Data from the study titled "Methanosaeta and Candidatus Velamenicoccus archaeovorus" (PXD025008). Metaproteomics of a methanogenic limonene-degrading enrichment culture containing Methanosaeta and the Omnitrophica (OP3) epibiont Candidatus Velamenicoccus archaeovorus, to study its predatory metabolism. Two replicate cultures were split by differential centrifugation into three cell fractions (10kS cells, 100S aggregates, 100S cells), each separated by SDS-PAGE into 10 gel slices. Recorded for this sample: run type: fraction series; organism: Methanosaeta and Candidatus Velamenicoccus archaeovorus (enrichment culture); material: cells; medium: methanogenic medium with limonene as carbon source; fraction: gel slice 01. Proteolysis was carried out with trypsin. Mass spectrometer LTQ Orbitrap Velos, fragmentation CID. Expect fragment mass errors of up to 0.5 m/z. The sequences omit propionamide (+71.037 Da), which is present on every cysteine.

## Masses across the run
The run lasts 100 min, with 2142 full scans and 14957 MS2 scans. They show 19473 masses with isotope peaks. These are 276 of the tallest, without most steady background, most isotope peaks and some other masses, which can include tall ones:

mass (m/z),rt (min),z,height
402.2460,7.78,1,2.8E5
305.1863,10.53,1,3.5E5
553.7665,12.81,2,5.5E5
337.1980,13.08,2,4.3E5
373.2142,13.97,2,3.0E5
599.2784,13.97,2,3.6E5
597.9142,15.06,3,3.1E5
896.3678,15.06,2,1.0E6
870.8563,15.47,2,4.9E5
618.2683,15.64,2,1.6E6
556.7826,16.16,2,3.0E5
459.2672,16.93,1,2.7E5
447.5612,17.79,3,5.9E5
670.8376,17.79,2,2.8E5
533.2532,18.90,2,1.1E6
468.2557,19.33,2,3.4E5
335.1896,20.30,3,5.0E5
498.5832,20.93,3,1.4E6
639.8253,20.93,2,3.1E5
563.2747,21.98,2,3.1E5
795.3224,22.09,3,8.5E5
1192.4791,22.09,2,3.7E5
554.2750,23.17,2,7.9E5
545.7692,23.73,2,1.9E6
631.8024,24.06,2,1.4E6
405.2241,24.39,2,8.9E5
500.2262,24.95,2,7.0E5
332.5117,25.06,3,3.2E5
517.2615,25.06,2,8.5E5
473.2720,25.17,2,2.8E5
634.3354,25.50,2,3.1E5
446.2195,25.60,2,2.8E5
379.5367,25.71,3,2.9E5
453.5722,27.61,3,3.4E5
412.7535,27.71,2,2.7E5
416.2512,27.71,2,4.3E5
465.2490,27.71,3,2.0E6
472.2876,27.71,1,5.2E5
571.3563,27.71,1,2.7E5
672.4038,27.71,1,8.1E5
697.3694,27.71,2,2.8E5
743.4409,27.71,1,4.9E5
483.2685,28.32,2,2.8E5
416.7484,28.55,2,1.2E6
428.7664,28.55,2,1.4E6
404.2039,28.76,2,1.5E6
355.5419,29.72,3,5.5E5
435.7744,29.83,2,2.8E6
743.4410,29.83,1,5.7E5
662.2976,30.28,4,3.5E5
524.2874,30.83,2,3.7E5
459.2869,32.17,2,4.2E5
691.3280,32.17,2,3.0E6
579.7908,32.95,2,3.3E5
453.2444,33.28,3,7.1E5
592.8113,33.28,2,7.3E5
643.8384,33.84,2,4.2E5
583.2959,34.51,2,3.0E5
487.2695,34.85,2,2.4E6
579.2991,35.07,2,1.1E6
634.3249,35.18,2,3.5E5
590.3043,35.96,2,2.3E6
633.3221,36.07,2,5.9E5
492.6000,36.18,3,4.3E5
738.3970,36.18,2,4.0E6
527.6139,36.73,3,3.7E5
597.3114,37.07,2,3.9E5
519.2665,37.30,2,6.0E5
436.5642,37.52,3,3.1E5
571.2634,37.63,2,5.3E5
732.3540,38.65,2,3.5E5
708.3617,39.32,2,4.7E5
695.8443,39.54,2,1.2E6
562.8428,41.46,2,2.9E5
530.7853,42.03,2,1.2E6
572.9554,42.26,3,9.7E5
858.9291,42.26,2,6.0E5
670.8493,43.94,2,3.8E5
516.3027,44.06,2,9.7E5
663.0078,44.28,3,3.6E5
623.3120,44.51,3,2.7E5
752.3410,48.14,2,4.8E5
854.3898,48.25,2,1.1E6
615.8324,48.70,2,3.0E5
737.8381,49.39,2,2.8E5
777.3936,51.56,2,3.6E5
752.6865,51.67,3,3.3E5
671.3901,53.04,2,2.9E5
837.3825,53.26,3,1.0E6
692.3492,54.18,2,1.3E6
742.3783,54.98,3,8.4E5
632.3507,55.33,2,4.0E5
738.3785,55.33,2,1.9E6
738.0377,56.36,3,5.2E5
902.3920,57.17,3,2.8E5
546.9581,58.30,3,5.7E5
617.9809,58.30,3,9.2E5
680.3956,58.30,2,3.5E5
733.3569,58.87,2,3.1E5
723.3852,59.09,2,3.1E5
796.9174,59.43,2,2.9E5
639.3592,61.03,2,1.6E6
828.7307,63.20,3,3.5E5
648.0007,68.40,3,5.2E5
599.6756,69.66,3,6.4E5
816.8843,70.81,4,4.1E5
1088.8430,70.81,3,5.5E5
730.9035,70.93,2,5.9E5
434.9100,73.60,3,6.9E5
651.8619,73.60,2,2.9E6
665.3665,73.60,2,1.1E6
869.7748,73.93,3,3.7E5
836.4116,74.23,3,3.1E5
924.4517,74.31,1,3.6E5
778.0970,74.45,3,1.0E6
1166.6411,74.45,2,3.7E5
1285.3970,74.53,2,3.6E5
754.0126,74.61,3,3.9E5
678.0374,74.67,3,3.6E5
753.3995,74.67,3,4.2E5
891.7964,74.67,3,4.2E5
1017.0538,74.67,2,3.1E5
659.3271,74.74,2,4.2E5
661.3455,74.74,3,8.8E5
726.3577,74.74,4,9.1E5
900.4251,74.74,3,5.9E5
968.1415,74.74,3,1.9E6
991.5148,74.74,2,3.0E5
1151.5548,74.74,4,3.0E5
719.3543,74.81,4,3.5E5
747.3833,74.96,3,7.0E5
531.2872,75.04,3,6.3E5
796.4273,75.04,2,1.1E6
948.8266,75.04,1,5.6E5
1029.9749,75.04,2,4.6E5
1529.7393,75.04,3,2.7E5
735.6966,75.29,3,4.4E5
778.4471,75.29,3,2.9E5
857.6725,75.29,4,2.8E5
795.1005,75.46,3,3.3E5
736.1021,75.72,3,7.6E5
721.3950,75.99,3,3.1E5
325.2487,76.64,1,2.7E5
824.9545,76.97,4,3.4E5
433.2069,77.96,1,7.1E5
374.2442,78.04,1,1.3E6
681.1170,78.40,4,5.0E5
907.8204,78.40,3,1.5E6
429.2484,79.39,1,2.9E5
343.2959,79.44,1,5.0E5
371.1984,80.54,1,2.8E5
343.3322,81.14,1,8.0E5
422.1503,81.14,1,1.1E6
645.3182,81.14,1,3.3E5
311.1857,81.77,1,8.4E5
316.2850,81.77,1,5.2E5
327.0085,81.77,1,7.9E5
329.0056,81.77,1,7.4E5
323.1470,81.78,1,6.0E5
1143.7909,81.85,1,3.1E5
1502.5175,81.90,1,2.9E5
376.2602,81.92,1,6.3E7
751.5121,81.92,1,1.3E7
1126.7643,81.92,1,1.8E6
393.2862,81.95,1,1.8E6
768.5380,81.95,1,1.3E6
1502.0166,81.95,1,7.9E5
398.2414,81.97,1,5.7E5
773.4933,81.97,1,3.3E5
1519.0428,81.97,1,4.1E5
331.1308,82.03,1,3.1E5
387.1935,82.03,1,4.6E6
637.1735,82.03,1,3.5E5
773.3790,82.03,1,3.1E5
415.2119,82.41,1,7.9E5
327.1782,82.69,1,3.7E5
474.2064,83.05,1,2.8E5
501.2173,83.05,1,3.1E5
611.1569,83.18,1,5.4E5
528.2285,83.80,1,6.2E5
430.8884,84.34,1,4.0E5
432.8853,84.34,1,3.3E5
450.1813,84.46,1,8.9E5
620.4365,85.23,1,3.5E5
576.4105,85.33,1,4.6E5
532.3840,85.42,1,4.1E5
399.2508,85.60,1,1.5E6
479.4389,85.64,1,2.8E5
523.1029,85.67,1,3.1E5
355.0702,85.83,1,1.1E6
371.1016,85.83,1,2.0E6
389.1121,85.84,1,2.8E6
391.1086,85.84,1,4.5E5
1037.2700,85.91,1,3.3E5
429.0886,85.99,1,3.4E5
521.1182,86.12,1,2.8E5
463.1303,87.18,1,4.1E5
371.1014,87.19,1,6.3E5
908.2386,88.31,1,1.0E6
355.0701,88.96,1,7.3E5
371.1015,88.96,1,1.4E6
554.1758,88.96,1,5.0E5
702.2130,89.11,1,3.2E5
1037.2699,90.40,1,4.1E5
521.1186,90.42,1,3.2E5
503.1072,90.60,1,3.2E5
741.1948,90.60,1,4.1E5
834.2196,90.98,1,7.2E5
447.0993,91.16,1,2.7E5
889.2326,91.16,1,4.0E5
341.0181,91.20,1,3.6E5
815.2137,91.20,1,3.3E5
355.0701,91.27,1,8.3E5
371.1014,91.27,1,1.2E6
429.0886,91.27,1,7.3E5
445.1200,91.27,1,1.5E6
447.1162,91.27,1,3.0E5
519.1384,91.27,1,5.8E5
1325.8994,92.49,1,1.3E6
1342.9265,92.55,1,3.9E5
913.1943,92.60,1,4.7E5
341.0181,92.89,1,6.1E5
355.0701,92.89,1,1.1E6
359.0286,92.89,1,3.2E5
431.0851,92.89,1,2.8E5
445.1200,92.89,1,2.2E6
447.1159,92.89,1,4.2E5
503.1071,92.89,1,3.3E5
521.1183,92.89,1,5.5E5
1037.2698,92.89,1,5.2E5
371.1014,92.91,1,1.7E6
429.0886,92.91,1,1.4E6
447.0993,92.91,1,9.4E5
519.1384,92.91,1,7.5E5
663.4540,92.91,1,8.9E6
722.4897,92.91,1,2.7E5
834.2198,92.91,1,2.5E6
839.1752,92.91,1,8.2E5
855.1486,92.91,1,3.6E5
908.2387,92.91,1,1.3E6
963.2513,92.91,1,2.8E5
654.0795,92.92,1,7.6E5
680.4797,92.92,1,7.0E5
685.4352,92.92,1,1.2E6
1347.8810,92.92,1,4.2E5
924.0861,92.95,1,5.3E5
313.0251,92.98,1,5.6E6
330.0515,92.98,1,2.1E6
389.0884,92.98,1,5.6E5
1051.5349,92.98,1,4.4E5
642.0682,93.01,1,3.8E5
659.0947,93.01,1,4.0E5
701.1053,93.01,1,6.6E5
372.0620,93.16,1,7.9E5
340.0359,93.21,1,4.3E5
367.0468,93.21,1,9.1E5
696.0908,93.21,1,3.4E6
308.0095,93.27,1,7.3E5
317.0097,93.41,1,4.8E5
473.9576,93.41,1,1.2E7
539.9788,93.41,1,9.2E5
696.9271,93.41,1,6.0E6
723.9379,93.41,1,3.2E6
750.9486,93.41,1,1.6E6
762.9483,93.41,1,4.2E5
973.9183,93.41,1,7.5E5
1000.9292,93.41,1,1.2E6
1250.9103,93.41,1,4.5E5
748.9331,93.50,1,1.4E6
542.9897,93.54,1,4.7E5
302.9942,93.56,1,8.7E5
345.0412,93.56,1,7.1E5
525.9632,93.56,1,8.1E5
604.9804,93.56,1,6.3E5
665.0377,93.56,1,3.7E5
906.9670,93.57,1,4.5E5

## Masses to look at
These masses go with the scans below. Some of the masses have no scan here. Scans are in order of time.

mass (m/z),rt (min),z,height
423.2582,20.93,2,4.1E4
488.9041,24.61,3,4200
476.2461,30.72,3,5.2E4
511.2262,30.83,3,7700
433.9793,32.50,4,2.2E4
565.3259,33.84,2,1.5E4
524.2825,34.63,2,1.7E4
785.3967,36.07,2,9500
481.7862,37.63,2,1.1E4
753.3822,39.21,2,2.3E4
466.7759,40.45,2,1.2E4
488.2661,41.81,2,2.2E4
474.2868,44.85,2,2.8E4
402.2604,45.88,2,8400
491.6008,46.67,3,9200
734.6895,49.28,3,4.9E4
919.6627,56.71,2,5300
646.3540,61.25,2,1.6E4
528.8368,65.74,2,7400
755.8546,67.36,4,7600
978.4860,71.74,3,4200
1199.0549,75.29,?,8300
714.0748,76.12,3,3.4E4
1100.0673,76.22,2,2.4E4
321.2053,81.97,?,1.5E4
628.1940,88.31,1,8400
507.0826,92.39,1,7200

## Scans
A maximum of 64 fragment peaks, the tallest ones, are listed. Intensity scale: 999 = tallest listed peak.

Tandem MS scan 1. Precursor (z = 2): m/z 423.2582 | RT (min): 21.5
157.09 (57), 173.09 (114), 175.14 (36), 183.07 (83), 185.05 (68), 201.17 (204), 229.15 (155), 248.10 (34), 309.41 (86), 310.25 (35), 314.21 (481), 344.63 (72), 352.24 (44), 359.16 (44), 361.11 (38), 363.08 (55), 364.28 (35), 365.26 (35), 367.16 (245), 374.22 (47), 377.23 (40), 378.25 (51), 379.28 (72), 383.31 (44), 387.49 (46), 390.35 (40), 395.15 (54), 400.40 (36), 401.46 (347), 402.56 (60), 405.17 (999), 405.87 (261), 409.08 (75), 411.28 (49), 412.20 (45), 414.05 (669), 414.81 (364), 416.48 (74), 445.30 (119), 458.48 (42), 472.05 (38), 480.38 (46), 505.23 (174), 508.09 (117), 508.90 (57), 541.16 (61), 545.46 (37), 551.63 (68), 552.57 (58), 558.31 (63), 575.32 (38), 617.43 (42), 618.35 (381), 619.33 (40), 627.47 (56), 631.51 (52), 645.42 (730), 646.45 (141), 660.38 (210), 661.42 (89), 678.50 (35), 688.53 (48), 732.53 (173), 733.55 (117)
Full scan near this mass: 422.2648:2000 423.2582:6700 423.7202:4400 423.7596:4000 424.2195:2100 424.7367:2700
Peptide: ISSIAGVAK (confidence 0.65)
Identified fragments: 173.09 a2+; 183.07 b2-H2O+; 201.17 b2+; 374.22 y4+; 383.31 b4-H2O+; 401.46 b4+; 402.56 b4+ iso1; 414.05 prec-H2O++; 445.30 y5+; 558.31 y6+; 627.47 y7-H2O+; 645.42 y7+; 646.45 y7+ iso1; 732.53 y8+

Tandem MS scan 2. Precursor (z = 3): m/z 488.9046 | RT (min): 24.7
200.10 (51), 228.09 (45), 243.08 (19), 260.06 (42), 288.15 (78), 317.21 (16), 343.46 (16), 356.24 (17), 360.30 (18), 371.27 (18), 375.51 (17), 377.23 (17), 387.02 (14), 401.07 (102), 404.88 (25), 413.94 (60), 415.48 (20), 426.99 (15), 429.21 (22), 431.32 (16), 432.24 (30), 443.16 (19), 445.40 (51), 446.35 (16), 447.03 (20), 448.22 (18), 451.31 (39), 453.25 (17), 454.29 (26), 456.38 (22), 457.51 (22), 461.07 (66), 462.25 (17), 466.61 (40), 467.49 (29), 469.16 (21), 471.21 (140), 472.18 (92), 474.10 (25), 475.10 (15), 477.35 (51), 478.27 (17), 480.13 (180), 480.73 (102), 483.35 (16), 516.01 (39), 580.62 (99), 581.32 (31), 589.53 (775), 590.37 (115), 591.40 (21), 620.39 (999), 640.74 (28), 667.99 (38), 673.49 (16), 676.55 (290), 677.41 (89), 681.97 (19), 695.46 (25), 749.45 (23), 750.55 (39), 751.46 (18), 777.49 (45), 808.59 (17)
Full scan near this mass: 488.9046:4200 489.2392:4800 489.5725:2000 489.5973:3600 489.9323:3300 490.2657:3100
Peptide: LCFRPSDNTQGR (confidence 0.99)
Identified fragments: 260.06 a2+; 288.15 b2+; 516.01 y9++; 580.62 y10-H2O++ or y10-NH3++; 589.53 y10++; 676.55 y11++; 777.49 y7+

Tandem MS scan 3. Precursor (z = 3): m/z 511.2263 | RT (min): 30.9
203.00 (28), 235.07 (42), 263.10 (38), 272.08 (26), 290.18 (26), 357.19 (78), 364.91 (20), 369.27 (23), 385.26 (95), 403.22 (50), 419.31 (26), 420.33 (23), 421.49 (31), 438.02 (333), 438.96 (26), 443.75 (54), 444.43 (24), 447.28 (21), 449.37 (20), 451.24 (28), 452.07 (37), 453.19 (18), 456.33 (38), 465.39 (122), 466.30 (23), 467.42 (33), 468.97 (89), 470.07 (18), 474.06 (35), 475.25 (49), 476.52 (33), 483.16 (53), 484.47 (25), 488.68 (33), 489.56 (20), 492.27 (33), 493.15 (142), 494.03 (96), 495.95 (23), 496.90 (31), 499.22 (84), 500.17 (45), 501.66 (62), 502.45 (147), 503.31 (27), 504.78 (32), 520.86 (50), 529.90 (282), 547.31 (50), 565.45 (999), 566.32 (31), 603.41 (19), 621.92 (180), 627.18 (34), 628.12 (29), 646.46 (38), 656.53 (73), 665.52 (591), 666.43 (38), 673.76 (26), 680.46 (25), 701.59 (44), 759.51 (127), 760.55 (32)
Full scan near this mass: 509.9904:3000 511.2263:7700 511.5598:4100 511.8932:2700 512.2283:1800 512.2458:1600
Peptide: SDSLAESNPMMGHR (confidence 0.99)
Identified fragments: 203.00 b2+; 290.18 b3+; 369.27 y3+; 385.26 b4-H2O+; 403.22 b4+; 438.02 y12-H2O+++; 465.39 y8++; 529.90 y9++; 565.45 y10++; 621.92 y11++; 665.52 y12++

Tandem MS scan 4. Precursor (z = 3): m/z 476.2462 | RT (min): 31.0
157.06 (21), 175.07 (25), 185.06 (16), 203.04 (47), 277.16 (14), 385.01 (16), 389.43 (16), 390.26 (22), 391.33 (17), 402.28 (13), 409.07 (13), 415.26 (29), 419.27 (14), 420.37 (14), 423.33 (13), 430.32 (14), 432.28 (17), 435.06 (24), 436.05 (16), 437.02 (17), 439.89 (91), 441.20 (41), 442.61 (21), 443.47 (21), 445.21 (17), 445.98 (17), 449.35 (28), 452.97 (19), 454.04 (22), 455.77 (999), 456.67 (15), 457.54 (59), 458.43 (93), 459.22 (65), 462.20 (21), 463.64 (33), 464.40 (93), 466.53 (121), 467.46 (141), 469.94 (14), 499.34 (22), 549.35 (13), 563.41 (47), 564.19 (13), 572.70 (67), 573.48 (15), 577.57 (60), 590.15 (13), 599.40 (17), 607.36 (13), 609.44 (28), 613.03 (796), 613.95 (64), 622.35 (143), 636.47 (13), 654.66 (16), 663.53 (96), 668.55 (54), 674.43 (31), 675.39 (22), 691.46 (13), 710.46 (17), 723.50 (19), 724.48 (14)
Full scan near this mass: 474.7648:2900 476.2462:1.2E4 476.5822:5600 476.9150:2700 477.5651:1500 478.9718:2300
Peptide: no peptide assigned

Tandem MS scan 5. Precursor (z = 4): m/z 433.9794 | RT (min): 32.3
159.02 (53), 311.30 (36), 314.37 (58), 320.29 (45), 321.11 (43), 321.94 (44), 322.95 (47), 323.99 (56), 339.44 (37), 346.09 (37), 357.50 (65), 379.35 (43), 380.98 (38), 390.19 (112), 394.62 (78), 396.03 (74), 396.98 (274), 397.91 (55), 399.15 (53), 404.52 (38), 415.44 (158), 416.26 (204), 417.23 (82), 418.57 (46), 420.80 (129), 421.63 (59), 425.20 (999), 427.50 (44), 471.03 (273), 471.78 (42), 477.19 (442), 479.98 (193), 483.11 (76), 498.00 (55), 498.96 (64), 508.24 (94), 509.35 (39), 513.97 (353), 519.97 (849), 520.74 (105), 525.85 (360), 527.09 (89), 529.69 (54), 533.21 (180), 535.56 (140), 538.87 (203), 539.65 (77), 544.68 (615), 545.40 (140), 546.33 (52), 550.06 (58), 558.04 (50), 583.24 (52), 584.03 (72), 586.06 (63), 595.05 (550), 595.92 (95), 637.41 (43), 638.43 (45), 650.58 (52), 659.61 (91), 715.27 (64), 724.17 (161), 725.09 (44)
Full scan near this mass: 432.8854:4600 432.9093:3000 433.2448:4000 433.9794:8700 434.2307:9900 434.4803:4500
Peptide: TGQEETEELKKELAK (confidence 0.99)
Identified fragments: 159.02 b2+; 396.98 y10+++; 415.44 y7++; 416.26 b4+; 425.20 b11+++; 471.03 y8-H2O++; 479.98 y8++; 525.85 y13+++; 535.56 y9-H2O++; 544.68 y9++ or y14+++; 545.40 b5+; 546.33 b5+ iso1; 595.05 y10++; 659.61 y11++; 724.17 y12++

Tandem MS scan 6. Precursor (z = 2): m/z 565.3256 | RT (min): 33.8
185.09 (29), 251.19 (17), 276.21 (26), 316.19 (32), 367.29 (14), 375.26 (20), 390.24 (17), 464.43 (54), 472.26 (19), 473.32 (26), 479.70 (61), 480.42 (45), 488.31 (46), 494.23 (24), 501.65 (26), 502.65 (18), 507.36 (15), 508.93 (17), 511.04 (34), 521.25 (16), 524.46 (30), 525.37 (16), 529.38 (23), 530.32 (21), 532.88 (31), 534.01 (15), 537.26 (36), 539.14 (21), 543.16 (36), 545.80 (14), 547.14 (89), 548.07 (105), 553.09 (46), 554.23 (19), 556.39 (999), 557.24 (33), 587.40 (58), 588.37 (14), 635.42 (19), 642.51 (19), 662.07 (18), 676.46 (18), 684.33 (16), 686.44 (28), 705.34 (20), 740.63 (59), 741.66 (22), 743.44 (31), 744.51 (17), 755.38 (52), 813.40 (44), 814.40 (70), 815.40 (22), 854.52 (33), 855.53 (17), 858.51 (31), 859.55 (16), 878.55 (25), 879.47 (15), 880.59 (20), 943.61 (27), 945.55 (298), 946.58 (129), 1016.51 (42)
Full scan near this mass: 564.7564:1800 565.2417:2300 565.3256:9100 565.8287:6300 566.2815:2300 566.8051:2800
Peptide: IASGDVVLVEK (confidence 0.99)
Identified fragments: 185.09 b2+; 276.21 y2+; 375.26 y3+; 473.32 y9++; 488.31 y4+; 543.16 b6+; 556.39 prec-H2O++; 587.40 y5+; 588.37 y5+ iso1; 686.44 y6+; 755.38 b8+; 854.52 b9+; 855.53 b9+ iso1; 858.51 y8+; 859.55 y8+ iso1; 945.55 y9+; 946.58 y9+ iso1; 1016.51 y10+

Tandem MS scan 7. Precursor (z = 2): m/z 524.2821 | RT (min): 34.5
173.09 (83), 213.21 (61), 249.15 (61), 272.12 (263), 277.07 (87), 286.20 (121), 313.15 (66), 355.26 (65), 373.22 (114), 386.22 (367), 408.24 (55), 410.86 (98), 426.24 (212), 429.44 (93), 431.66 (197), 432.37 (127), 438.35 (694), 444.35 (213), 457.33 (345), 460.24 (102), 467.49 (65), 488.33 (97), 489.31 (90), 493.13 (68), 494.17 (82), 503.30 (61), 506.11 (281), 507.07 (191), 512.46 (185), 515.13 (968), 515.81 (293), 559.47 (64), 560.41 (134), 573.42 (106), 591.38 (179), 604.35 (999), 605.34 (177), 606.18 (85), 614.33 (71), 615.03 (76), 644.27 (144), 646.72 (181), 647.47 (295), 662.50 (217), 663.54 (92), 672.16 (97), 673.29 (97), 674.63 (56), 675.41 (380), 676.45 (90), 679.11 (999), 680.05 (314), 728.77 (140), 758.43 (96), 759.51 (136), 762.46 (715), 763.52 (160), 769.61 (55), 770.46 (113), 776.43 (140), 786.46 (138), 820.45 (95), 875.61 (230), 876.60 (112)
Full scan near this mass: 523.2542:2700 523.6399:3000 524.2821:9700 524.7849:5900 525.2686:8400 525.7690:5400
Peptide: TALSAFANPR (confidence 0.99)
Identified fragments: 173.09 b2+; 272.12 y2+; 286.20 b3+; 355.26 b4-H2O+; 373.22 b4+; 386.22 y3+; 426.24 b5-H2O+; 438.35 y8++; 444.35 b5+; 457.33 y4+; 515.13 prec-H2O++; 573.42 b6-H2O+; 591.38 b6+; 604.35 y5+; 605.34 y5+ iso1; 662.50 b7+; 663.54 b7+ iso1; 675.41 y6+; 676.45 y6+ iso1; 758.43 b8-H2O+; 759.51 b8-NH3+; 762.46 y7+; 763.52 y7+ iso1; 776.43 b8+; 875.61 y8+; 876.60 y8+ iso1

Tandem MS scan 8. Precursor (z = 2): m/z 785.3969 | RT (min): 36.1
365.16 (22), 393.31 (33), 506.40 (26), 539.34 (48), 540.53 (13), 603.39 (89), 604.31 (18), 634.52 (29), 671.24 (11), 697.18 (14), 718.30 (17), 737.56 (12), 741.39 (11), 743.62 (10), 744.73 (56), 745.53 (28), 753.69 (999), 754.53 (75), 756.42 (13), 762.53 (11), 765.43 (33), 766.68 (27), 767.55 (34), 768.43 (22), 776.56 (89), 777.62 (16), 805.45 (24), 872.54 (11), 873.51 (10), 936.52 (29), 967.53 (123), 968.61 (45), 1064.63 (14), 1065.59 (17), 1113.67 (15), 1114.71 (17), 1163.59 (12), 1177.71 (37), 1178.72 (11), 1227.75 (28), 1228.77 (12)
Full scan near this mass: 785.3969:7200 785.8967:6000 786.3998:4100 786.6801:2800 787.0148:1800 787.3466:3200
Peptide: unassigned

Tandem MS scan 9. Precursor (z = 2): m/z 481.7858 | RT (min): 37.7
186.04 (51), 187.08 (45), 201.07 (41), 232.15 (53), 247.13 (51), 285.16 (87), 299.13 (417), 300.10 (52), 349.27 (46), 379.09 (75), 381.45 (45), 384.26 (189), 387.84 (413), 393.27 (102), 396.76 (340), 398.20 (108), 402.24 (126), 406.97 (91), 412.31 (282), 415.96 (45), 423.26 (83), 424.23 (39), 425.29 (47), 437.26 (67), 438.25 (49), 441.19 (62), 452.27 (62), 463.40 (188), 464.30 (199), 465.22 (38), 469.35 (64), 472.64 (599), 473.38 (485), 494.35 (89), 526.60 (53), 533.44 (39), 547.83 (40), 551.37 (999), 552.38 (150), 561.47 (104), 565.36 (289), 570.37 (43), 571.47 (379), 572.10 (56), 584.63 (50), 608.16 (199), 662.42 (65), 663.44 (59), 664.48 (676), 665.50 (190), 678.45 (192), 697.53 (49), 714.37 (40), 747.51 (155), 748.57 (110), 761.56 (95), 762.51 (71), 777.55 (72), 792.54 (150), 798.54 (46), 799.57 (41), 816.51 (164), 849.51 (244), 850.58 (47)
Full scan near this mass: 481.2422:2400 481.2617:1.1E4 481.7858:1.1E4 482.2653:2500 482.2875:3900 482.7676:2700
Peptide: LGQIGTFVK (confidence 0.99)
Identified fragments: 299.13 b3+; 384.26 a4+; 393.27 y3+; 396.76 y7++; 412.31 b4+; 425.29 y8++; 452.27 b5-NH3+; 469.35 b5+; 472.64 prec-H2O++; 494.35 y4+; 533.44 y5-H2O+; 551.37 y5+; 570.37 b6+; 664.48 y6+; 665.50 y6+ iso1; 792.54 y7+; 798.54 b8-H2O+; 816.51 b8+; 849.51 y8+; 850.58 y8+ iso1

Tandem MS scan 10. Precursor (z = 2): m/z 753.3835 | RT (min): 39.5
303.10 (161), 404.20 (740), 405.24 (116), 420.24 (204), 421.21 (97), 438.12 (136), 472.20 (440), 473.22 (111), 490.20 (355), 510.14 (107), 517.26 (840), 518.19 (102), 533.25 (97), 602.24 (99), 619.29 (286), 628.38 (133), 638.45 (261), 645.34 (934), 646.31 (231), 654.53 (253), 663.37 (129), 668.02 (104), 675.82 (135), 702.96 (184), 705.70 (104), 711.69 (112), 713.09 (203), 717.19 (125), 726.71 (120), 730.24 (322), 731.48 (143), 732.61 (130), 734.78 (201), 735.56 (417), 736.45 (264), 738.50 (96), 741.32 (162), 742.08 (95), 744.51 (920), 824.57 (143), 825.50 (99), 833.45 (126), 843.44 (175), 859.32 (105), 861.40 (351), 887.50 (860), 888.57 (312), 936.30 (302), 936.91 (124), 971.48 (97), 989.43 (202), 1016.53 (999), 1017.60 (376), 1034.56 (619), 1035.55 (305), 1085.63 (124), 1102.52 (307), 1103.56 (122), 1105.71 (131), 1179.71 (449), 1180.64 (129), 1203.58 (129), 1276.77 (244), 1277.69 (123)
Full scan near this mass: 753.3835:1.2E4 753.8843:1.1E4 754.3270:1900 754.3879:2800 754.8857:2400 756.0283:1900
Peptide: no confident match

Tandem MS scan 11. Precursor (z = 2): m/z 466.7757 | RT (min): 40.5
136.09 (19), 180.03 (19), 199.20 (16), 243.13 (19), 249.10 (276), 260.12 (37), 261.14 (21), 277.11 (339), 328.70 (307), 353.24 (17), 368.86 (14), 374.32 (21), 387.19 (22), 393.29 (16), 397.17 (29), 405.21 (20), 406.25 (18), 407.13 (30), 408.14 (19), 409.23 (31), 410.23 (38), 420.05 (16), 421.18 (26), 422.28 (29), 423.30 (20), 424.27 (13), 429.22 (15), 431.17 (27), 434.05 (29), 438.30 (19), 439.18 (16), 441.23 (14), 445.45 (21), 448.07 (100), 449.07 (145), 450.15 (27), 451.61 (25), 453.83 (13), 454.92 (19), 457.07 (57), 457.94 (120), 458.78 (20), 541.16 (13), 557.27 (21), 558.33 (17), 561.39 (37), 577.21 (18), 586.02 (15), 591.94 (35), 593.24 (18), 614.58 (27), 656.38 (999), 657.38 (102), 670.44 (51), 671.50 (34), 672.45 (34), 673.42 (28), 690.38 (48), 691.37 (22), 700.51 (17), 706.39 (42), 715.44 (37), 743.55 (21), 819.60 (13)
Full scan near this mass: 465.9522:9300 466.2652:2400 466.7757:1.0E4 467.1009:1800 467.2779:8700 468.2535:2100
Peptide: IYPAIDIK (confidence 0.80)
Identified fragments: 249.10 a2+; 260.12 y2+; 277.11 b2+; 328.70 y6++; 374.32 b3+; 410.23 y7++; 457.94 prec-H2O++; 656.38 y6+; 657.38 y6+ iso1

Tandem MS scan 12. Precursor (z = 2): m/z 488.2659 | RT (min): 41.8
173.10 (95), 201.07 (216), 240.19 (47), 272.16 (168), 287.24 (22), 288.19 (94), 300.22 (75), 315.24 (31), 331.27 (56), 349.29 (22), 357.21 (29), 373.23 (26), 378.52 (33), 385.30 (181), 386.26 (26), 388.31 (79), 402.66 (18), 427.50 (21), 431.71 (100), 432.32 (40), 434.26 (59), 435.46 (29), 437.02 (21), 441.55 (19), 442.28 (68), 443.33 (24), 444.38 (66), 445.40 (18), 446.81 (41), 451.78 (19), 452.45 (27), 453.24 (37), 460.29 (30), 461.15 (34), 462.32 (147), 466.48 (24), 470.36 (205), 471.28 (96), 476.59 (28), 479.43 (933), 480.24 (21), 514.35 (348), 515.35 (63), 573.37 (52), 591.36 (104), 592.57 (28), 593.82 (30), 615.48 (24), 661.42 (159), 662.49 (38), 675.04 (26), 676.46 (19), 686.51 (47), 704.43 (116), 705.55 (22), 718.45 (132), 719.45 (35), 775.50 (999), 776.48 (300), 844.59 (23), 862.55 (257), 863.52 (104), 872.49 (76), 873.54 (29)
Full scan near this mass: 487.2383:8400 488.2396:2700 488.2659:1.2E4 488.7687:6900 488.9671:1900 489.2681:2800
Peptide: LSGGFELPR (confidence 0.99)
Identified fragments: 173.10 a2+; 201.07 b2+; 240.19 b3-H2O+; 272.16 y2+; 287.24 a4+; 315.24 b4+; 331.27 y5++; 385.30 y3+; 386.26 y3+ iso1; 388.31 y7++; 431.71 y8++; 434.26 a5+; 444.38 b5-H2O+; 445.40 b5-H2O+ iso1; 462.32 b5+; 479.43 prec-H2O++; 514.35 y4+; 515.35 y4+ iso1; 573.37 b6-H2O+; 591.36 b6+; 661.42 y5+; 662.49 y5+ iso1; 686.51 b7-H2O+; 704.43 b7+; 705.55 b7+ iso1; 718.45 y6+; 719.45 y6+ iso1; 775.50 y7+; 776.48 y7+ iso1; 862.55 y8+; 863.52 y8+ iso1

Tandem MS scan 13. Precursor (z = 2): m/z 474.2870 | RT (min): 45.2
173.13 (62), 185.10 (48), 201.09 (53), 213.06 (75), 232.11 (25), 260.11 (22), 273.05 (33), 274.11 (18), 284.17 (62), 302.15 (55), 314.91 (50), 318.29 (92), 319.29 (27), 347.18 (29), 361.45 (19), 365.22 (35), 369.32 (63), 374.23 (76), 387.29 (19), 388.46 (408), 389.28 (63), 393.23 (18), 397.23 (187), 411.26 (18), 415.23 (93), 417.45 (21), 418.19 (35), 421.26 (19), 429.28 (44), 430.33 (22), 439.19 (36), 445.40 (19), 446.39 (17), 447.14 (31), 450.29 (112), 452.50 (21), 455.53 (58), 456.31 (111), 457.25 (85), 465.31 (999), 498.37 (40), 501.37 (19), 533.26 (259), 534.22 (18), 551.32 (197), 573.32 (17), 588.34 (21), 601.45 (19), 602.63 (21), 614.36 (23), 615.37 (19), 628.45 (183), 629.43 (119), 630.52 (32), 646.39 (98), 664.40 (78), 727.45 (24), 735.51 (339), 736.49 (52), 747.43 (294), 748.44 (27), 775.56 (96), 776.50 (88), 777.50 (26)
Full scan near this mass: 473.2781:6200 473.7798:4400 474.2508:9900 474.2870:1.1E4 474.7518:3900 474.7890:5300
Peptide: VLALTGAFR (confidence 0.99)
Identified fragments: 185.10 a2+; 213.06 b2+; 284.17 b3+; 397.23 b4+; 450.29 y4+; 465.31 prec-H2O++; 498.37 b5+; 533.26 y5-H2O+; 551.32 y5+; 646.39 y6-H2O+; 664.40 y6+; 735.51 y7+; 736.49 y7+ iso1

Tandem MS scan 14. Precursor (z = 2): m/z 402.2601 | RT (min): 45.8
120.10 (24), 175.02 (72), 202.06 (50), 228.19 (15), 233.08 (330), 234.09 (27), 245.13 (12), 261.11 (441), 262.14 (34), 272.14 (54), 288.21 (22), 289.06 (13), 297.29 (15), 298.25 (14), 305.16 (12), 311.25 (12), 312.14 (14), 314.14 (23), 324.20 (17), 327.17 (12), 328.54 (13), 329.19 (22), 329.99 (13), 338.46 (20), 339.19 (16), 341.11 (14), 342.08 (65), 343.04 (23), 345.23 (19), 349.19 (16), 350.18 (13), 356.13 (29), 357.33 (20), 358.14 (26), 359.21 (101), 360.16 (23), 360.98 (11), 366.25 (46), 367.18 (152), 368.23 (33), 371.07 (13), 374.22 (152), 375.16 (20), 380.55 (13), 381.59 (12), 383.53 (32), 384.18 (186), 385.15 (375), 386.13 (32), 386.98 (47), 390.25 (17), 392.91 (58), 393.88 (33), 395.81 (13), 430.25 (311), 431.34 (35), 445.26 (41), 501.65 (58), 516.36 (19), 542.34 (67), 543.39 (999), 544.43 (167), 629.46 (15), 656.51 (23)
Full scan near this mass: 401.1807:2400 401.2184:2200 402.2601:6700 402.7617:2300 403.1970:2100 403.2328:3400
Peptide: FLIAAIR (confidence 0.98)
Identified fragments: 175.02 y1+; 233.08 a2+; 261.11 b2+; 272.14 y5++; 288.21 y2+; 356.13 b3-H2O+; 359.21 y3+; 360.16 y3+ iso1; 374.22 b3+; 375.16 b3+ iso1; 430.25 y4+; 431.34 y4+ iso1; 445.26 b4+; 543.39 y5+; 544.43 y5+ iso1; 656.51 y6+

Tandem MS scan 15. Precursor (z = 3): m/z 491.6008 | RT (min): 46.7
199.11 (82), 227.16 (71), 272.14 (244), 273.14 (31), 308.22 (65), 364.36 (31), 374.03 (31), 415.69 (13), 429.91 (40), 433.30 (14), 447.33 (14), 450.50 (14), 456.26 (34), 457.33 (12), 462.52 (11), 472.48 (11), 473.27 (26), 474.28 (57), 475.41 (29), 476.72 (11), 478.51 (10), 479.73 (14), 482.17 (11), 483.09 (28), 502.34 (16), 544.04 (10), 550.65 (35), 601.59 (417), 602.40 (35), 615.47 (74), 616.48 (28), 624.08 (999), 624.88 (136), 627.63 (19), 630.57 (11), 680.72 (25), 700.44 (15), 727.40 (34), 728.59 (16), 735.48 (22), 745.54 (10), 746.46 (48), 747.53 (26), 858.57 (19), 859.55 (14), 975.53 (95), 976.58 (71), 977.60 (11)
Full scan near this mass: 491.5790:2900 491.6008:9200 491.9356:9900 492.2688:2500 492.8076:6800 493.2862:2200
Peptide: LIFKPFPQDDPR (confidence 0.99)
Identified fragments: 199.11 a2+; 227.16 b2+; 272.14 y2+; 364.36 y6++; 601.59 b10++; 624.08 y10++; 727.40 y6+; 728.59 y6+ iso1; 746.46 b6+; 747.53 b6+ iso1

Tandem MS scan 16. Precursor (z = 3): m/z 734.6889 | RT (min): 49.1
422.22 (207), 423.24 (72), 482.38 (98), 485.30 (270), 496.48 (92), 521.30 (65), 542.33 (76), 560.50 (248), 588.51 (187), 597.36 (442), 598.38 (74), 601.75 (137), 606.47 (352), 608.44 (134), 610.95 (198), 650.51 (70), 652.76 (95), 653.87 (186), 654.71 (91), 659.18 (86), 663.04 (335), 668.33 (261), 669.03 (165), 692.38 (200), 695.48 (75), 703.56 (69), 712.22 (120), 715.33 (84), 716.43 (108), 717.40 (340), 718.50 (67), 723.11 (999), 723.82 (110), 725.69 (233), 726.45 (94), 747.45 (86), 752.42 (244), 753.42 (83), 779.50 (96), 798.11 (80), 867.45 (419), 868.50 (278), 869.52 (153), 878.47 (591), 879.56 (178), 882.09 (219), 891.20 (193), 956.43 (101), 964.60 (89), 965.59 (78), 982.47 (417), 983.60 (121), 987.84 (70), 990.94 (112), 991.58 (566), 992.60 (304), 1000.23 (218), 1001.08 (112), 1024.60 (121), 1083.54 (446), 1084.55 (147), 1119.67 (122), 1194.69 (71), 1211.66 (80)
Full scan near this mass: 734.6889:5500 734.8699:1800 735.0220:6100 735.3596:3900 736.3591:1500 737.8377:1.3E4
Peptide: LDDKGYSVIQTDDGSSVFAGK (confidence 0.99)
Identified fragments: 422.22 y4+; 423.24 y4+ iso1; 496.48 b9++; 521.30 y5+; 542.33 y11++; 560.50 b10++; 606.47 y12++; 608.44 y6+; 610.95 b11++; 663.04 y13++; 668.33 b12++; 692.38 b6+; 695.48 y7+; 703.56 y14-H2O++; 752.42 y8+; 753.42 y8+ iso1; 779.50 b7+; 798.11 b15++; 867.45 y9+; 868.50 y9+ iso1; 878.47 b8+; 879.56 b8+ iso1; 882.09 b17-H2O++; 891.20 b17++; 964.60 b18++; 982.47 y10+; 983.60 y10+ iso1; 987.84 y19++; 991.58 b9+; 992.60 b9+ iso1; 1000.23 b19++; 1083.54 y11+; 1084.55 y11+ iso1; 1119.67 b10+; 1211.66 y12+

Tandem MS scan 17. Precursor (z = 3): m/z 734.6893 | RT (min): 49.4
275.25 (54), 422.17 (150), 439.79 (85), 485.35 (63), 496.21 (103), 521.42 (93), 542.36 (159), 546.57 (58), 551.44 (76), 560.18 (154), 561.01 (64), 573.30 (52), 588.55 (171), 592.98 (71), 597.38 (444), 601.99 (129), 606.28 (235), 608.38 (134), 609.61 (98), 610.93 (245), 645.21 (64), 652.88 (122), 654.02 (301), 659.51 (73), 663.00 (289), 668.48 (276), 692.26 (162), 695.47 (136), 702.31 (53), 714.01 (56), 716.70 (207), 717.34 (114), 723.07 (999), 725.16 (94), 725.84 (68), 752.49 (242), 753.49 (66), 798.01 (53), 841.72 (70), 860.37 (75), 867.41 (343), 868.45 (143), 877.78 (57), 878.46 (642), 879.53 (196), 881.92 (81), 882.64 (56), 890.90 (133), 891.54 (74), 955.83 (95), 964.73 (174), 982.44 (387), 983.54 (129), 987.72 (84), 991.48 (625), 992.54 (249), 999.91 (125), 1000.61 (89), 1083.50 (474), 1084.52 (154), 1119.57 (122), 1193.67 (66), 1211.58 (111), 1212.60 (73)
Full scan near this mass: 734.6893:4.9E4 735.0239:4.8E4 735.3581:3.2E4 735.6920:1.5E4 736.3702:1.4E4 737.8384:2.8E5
Same precursor as scan 16 and at about the same time. Shared peaks include scan 16's y9+, y10+, y11+, y11++, y12+, y12++, y13++ and y19++.
Peptide: LDDKGYSVIQTDDGSSVFAGK (confidence 0.99)
Identified fragments: 275.25 y3+; 422.17 y4+; 439.79 b8++; 496.21 b9++; 521.42 y5+; 542.36 y11++; 551.44 b10-H2O++; 560.18 b10++; 597.38 y12-H2O++; 601.99 b11-H2O++; 606.28 y12++; 608.38 y6+; 610.93 b11++; 654.02 y13-H2O++; 659.51 b12-H2O++; 663.00 y13++; 668.48 b12++; 692.26 b6+; 695.47 y7+; 725.84 b13++; 752.49 y8+; 753.49 y8+ iso1; 798.01 b15++; 860.37 b8-H2O+; 867.41 y9+; 868.45 y9+ iso1; 878.46 b8+; 879.53 b8+ iso1; 881.92 b17-H2O++; 890.90 b17++; 964.73 b18++; 982.44 y10+; 983.54 y10+ iso1; 987.72 y19++; 991.48 b9+; 992.54 b9+ iso1; 999.91 b19++; 1083.50 y11+; 1084.52 y11+ iso1; 1119.57 b10+; 1211.58 y12+; 1212.60 y12+ iso1

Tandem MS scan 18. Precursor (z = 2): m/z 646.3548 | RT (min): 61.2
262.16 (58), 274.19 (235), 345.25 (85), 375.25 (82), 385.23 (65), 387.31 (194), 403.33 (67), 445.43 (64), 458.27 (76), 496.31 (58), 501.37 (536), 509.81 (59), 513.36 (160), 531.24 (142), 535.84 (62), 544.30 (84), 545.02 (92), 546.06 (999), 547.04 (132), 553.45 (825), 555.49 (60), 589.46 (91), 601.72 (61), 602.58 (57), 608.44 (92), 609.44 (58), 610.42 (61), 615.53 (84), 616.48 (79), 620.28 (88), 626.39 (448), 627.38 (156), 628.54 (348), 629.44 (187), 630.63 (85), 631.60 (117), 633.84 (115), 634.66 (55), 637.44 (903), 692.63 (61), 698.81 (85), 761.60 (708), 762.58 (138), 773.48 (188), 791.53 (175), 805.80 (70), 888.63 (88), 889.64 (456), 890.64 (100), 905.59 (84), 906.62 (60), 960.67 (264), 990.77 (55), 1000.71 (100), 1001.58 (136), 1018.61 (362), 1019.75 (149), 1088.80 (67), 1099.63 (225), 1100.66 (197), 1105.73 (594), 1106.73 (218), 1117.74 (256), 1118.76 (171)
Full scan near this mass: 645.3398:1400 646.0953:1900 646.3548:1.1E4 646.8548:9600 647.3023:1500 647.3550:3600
Peptide: SVSEQIFNLVR (confidence 0.99)
Identified fragments: 274.19 b3+ or y2+; 375.25 a4+; 385.23 b4-H2O+; 387.31 y3+; 403.33 b4+; 445.43 y7++; 501.37 y4+; 509.81 y8++; 513.36 b5-H2O+; 531.24 b5+; 553.45 y9++; 626.39 b6-H2O+; 637.44 prec-H2O++; 761.60 y6+; 762.58 y6+ iso1; 773.48 b7-H2O+; 791.53 b7+; 889.64 y7+; 890.64 y7+ iso1; 905.59 b8+; 906.62 b8+ iso1; 1000.71 b9-H2O+ or y8-H2O+; 1001.58 b9-NH3+ or y8-NH3+; 1018.61 y8+; 1019.75 y8+ iso1; 1099.63 b10-H2O+; 1105.73 y9+; 1106.73 y9+ iso1; 1117.74 b10+; 1118.76 b10+ iso1

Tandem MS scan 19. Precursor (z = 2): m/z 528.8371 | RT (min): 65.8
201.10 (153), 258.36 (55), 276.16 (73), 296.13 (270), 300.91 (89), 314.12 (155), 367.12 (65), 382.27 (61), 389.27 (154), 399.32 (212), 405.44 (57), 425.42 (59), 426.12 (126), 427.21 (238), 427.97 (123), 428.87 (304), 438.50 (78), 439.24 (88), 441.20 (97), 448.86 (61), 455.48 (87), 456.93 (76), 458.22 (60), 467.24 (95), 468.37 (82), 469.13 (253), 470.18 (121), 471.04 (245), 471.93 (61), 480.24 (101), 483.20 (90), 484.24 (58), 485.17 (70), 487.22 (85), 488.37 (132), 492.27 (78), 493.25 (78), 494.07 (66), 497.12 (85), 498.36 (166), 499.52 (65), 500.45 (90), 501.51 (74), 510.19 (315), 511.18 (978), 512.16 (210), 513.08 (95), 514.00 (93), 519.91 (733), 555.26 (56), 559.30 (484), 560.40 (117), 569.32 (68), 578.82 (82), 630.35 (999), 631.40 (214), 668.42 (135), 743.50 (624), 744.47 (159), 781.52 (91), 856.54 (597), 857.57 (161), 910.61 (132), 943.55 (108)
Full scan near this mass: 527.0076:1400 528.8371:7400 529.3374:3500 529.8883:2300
Peptide: LSLLAAVLEK (confidence 0.99)
Identified fragments: 201.10 b2+; 276.16 y2+; 296.13 b3-H2O+; 314.12 b3+; 389.27 y3+; 399.32 a4+; 427.21 b4+; 428.87 y8++; 480.24 b5-H2O+; 488.37 y4+; 498.36 b5+; 499.52 b5+ iso1; 519.91 prec-H2O++; 559.30 y5+; 560.40 y5+ iso1; 569.32 b6+; 630.35 y6+; 631.40 y6+ iso1; 668.42 b7+; 743.50 y7+; 744.47 y7+ iso1; 781.52 b8+; 856.54 y8+; 857.57 y8+ iso1; 910.61 b9+; 943.55 y9+

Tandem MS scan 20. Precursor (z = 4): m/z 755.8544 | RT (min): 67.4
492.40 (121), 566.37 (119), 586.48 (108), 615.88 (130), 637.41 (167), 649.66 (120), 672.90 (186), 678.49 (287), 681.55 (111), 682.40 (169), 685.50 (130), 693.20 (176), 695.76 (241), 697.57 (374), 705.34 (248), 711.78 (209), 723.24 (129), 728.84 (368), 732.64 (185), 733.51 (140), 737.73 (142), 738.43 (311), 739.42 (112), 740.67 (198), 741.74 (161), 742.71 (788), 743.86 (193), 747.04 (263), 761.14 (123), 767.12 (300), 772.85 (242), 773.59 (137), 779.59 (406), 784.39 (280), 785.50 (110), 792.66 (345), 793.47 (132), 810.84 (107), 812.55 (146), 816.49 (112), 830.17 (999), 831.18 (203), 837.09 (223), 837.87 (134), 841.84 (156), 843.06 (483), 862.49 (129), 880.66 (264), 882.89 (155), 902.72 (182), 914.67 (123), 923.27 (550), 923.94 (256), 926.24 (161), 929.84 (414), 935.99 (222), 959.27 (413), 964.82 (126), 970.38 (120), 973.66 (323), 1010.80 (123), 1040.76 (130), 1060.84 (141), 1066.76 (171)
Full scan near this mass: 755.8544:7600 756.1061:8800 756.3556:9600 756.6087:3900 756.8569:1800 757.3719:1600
Peptide: TDFINNPSWTWTTTEQDIGSHTIEAR (confidence 0.90)
Identified fragments: 705.34 b6+; 728.84 y13++; 779.59 y14++; 784.39 b7-H2O+; 785.50 b7-H2O+ iso1; 830.17 y15++; 923.27 y16++; 973.66 y17++; 1066.76 y18++

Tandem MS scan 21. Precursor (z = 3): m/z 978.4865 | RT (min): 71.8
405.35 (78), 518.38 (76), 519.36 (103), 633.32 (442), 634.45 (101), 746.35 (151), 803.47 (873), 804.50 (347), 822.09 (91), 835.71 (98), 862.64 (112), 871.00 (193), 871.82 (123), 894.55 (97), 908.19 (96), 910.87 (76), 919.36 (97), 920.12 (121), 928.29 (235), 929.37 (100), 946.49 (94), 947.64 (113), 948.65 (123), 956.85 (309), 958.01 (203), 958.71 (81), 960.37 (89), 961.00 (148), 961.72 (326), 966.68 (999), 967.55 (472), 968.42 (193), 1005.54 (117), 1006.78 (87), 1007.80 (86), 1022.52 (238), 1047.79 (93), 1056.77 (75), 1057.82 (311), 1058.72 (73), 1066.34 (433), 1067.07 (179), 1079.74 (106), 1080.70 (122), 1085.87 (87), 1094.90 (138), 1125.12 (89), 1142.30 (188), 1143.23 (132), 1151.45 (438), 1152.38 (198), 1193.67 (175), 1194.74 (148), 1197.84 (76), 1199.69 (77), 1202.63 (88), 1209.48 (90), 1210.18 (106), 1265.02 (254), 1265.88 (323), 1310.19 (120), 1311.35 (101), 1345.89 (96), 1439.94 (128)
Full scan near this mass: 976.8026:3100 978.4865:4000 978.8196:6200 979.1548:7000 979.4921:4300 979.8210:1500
Peptide: QVYFFHVTPVSGSGYANLYGIDITER (confidence 0.99)
Identified fragments: 405.35 y3+; 518.38 y4+; 633.32 y5+; 634.45 y5+ iso1; 746.35 y6+; 803.47 y7+; 804.50 y7+ iso1; 835.71 b15++; 871.00 b16++; 908.19 y17++; 928.29 b17++; 947.64 y18-H2O++; 956.85 y18++; 966.68 y8+; 967.55 y8+ iso1; 1005.54 b8-NH3+; 1022.52 b8+; 1056.77 y20++; 1066.34 b19++; 1079.74 y9+; 1094.90 b20++; 1125.12 y21++; 1142.30 b21-H2O++; 1151.45 b21++; 1193.67 y10+; 1194.74 y10+ iso1; 1199.69 b22-H2O++; 1265.02 b23++

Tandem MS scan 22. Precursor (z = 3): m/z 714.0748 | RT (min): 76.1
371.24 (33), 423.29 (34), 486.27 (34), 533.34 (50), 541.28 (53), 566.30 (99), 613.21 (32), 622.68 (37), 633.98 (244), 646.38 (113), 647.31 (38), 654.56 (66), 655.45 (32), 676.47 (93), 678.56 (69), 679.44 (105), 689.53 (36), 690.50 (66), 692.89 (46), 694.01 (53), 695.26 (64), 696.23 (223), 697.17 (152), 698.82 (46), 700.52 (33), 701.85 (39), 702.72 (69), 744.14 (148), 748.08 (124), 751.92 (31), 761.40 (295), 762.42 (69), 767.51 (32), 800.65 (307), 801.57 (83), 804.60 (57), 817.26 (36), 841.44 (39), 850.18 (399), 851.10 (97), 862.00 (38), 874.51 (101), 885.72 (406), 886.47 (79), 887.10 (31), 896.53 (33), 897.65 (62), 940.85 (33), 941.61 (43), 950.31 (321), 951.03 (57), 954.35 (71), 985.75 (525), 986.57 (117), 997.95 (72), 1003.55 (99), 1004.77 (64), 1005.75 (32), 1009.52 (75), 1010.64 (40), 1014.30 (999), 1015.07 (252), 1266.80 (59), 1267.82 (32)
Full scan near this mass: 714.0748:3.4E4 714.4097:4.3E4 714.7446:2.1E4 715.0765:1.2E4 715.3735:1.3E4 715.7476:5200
Peptide: IGAEAVLELLKEIDLDALSK (confidence 0.99)
Identified fragments: 371.24 b4+; 533.34 y5+; 541.28 b6+; 566.30 y10++; 633.98 b12++ or y17+++; 646.38 y6+; 647.31 y6+ iso1; 676.47 y19+++; 679.44 y12++; 690.50 b13++; 744.14 y13++; 748.08 b14++; 761.40 y7+; 762.42 y7+ iso1; 800.65 y14++; 804.60 b15++; 850.18 y15++; 862.00 b16++; 874.51 y8+; 885.72 y16++; 896.53 b9+; 897.65 b17++; 950.31 y17++; 985.75 y18++; 1003.55 y9+; 1009.52 b10+; 1010.64 b10+ iso1; 1014.30 y19++; 1266.80 b12+; 1267.82 b12+ iso1

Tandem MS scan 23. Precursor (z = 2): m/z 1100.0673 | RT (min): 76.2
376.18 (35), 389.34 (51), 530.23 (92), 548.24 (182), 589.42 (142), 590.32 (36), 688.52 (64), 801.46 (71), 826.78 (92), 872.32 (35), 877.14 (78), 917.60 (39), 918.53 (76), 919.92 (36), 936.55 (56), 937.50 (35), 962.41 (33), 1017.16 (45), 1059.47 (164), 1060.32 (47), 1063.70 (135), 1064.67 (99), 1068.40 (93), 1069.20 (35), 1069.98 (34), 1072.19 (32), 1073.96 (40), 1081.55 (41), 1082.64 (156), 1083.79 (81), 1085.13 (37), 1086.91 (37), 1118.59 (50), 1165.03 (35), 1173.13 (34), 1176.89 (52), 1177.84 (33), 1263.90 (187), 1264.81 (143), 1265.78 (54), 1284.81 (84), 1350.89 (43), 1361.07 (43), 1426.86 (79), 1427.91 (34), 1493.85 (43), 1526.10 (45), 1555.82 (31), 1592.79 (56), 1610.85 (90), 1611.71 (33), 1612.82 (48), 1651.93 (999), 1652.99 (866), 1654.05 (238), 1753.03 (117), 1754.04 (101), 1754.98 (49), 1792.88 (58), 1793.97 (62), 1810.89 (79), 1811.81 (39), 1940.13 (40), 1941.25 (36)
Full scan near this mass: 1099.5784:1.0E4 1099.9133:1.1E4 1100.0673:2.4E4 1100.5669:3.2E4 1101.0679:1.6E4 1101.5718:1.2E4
Peptide: M[+15.9949]IDATPQYSIFDIVSILEK (confidence 0.99)
Identified fragments: 376.18 b3+; 389.34 y3+; 530.23 b5-H2O+; 548.24 b5+; 589.42 y5+; 590.32 y5+ iso1; 688.52 y6+; 801.46 y7+; 826.78 y14++; 877.14 y15++; 918.53 b8-H2O+; 936.55 b8+; 937.50 b8+ iso1; 1063.70 y9+; 1064.67 y9+ iso1; 1118.59 b10-H2O+; 1176.89 y10+; 1177.84 y10+ iso1; 1263.90 y11+; 1264.81 y11+ iso1; 1426.86 y12+; 1427.91 y12+ iso1; 1493.85 b13-H2O+; 1592.79 b14-H2O+; 1610.85 b14+; 1611.71 b14+ iso1; 1651.93 y14+; 1652.99 y14+ iso1; 1753.03 y15+; 1754.04 y15+ iso1; 1792.88 b16-H2O+; 1810.89 b16+; 1811.81 b16+ iso1

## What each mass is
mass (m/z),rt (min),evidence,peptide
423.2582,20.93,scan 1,ISSIAGVAK (uncertain)
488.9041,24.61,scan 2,LCFRPSDNTQGR
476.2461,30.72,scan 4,unknown
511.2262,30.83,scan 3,SDSLAESNPMMGHR
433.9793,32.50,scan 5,TGQEETEELKKELAK
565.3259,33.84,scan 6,IASGDVVLVEK
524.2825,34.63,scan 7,TALSAFANPR
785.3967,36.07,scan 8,unknown
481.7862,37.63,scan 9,LGQIGTFVK
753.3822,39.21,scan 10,unknown
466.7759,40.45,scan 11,IYPAIDIK (uncertain)
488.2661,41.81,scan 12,LSGGFELPR
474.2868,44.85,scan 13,VLALTGAFR
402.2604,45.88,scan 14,FLIAAIR
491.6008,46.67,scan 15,LIFKPFPQDDPR
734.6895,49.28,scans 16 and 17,LDDKGYSVIQTDDGSSVFAGK
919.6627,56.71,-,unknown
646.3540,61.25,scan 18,SVSEQIFNLVR
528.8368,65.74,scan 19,LSLLAAVLEK
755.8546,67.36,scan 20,TDFINNPSWTWTTTEQDIGSHTIEAR
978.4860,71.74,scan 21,QVYFFHVTPVSGSGYANLYGIDITER
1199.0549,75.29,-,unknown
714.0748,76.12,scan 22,IGAEAVLELLKEIDLDALSK
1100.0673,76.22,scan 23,M[+15.9949]IDATPQYSIFDIVSILEK
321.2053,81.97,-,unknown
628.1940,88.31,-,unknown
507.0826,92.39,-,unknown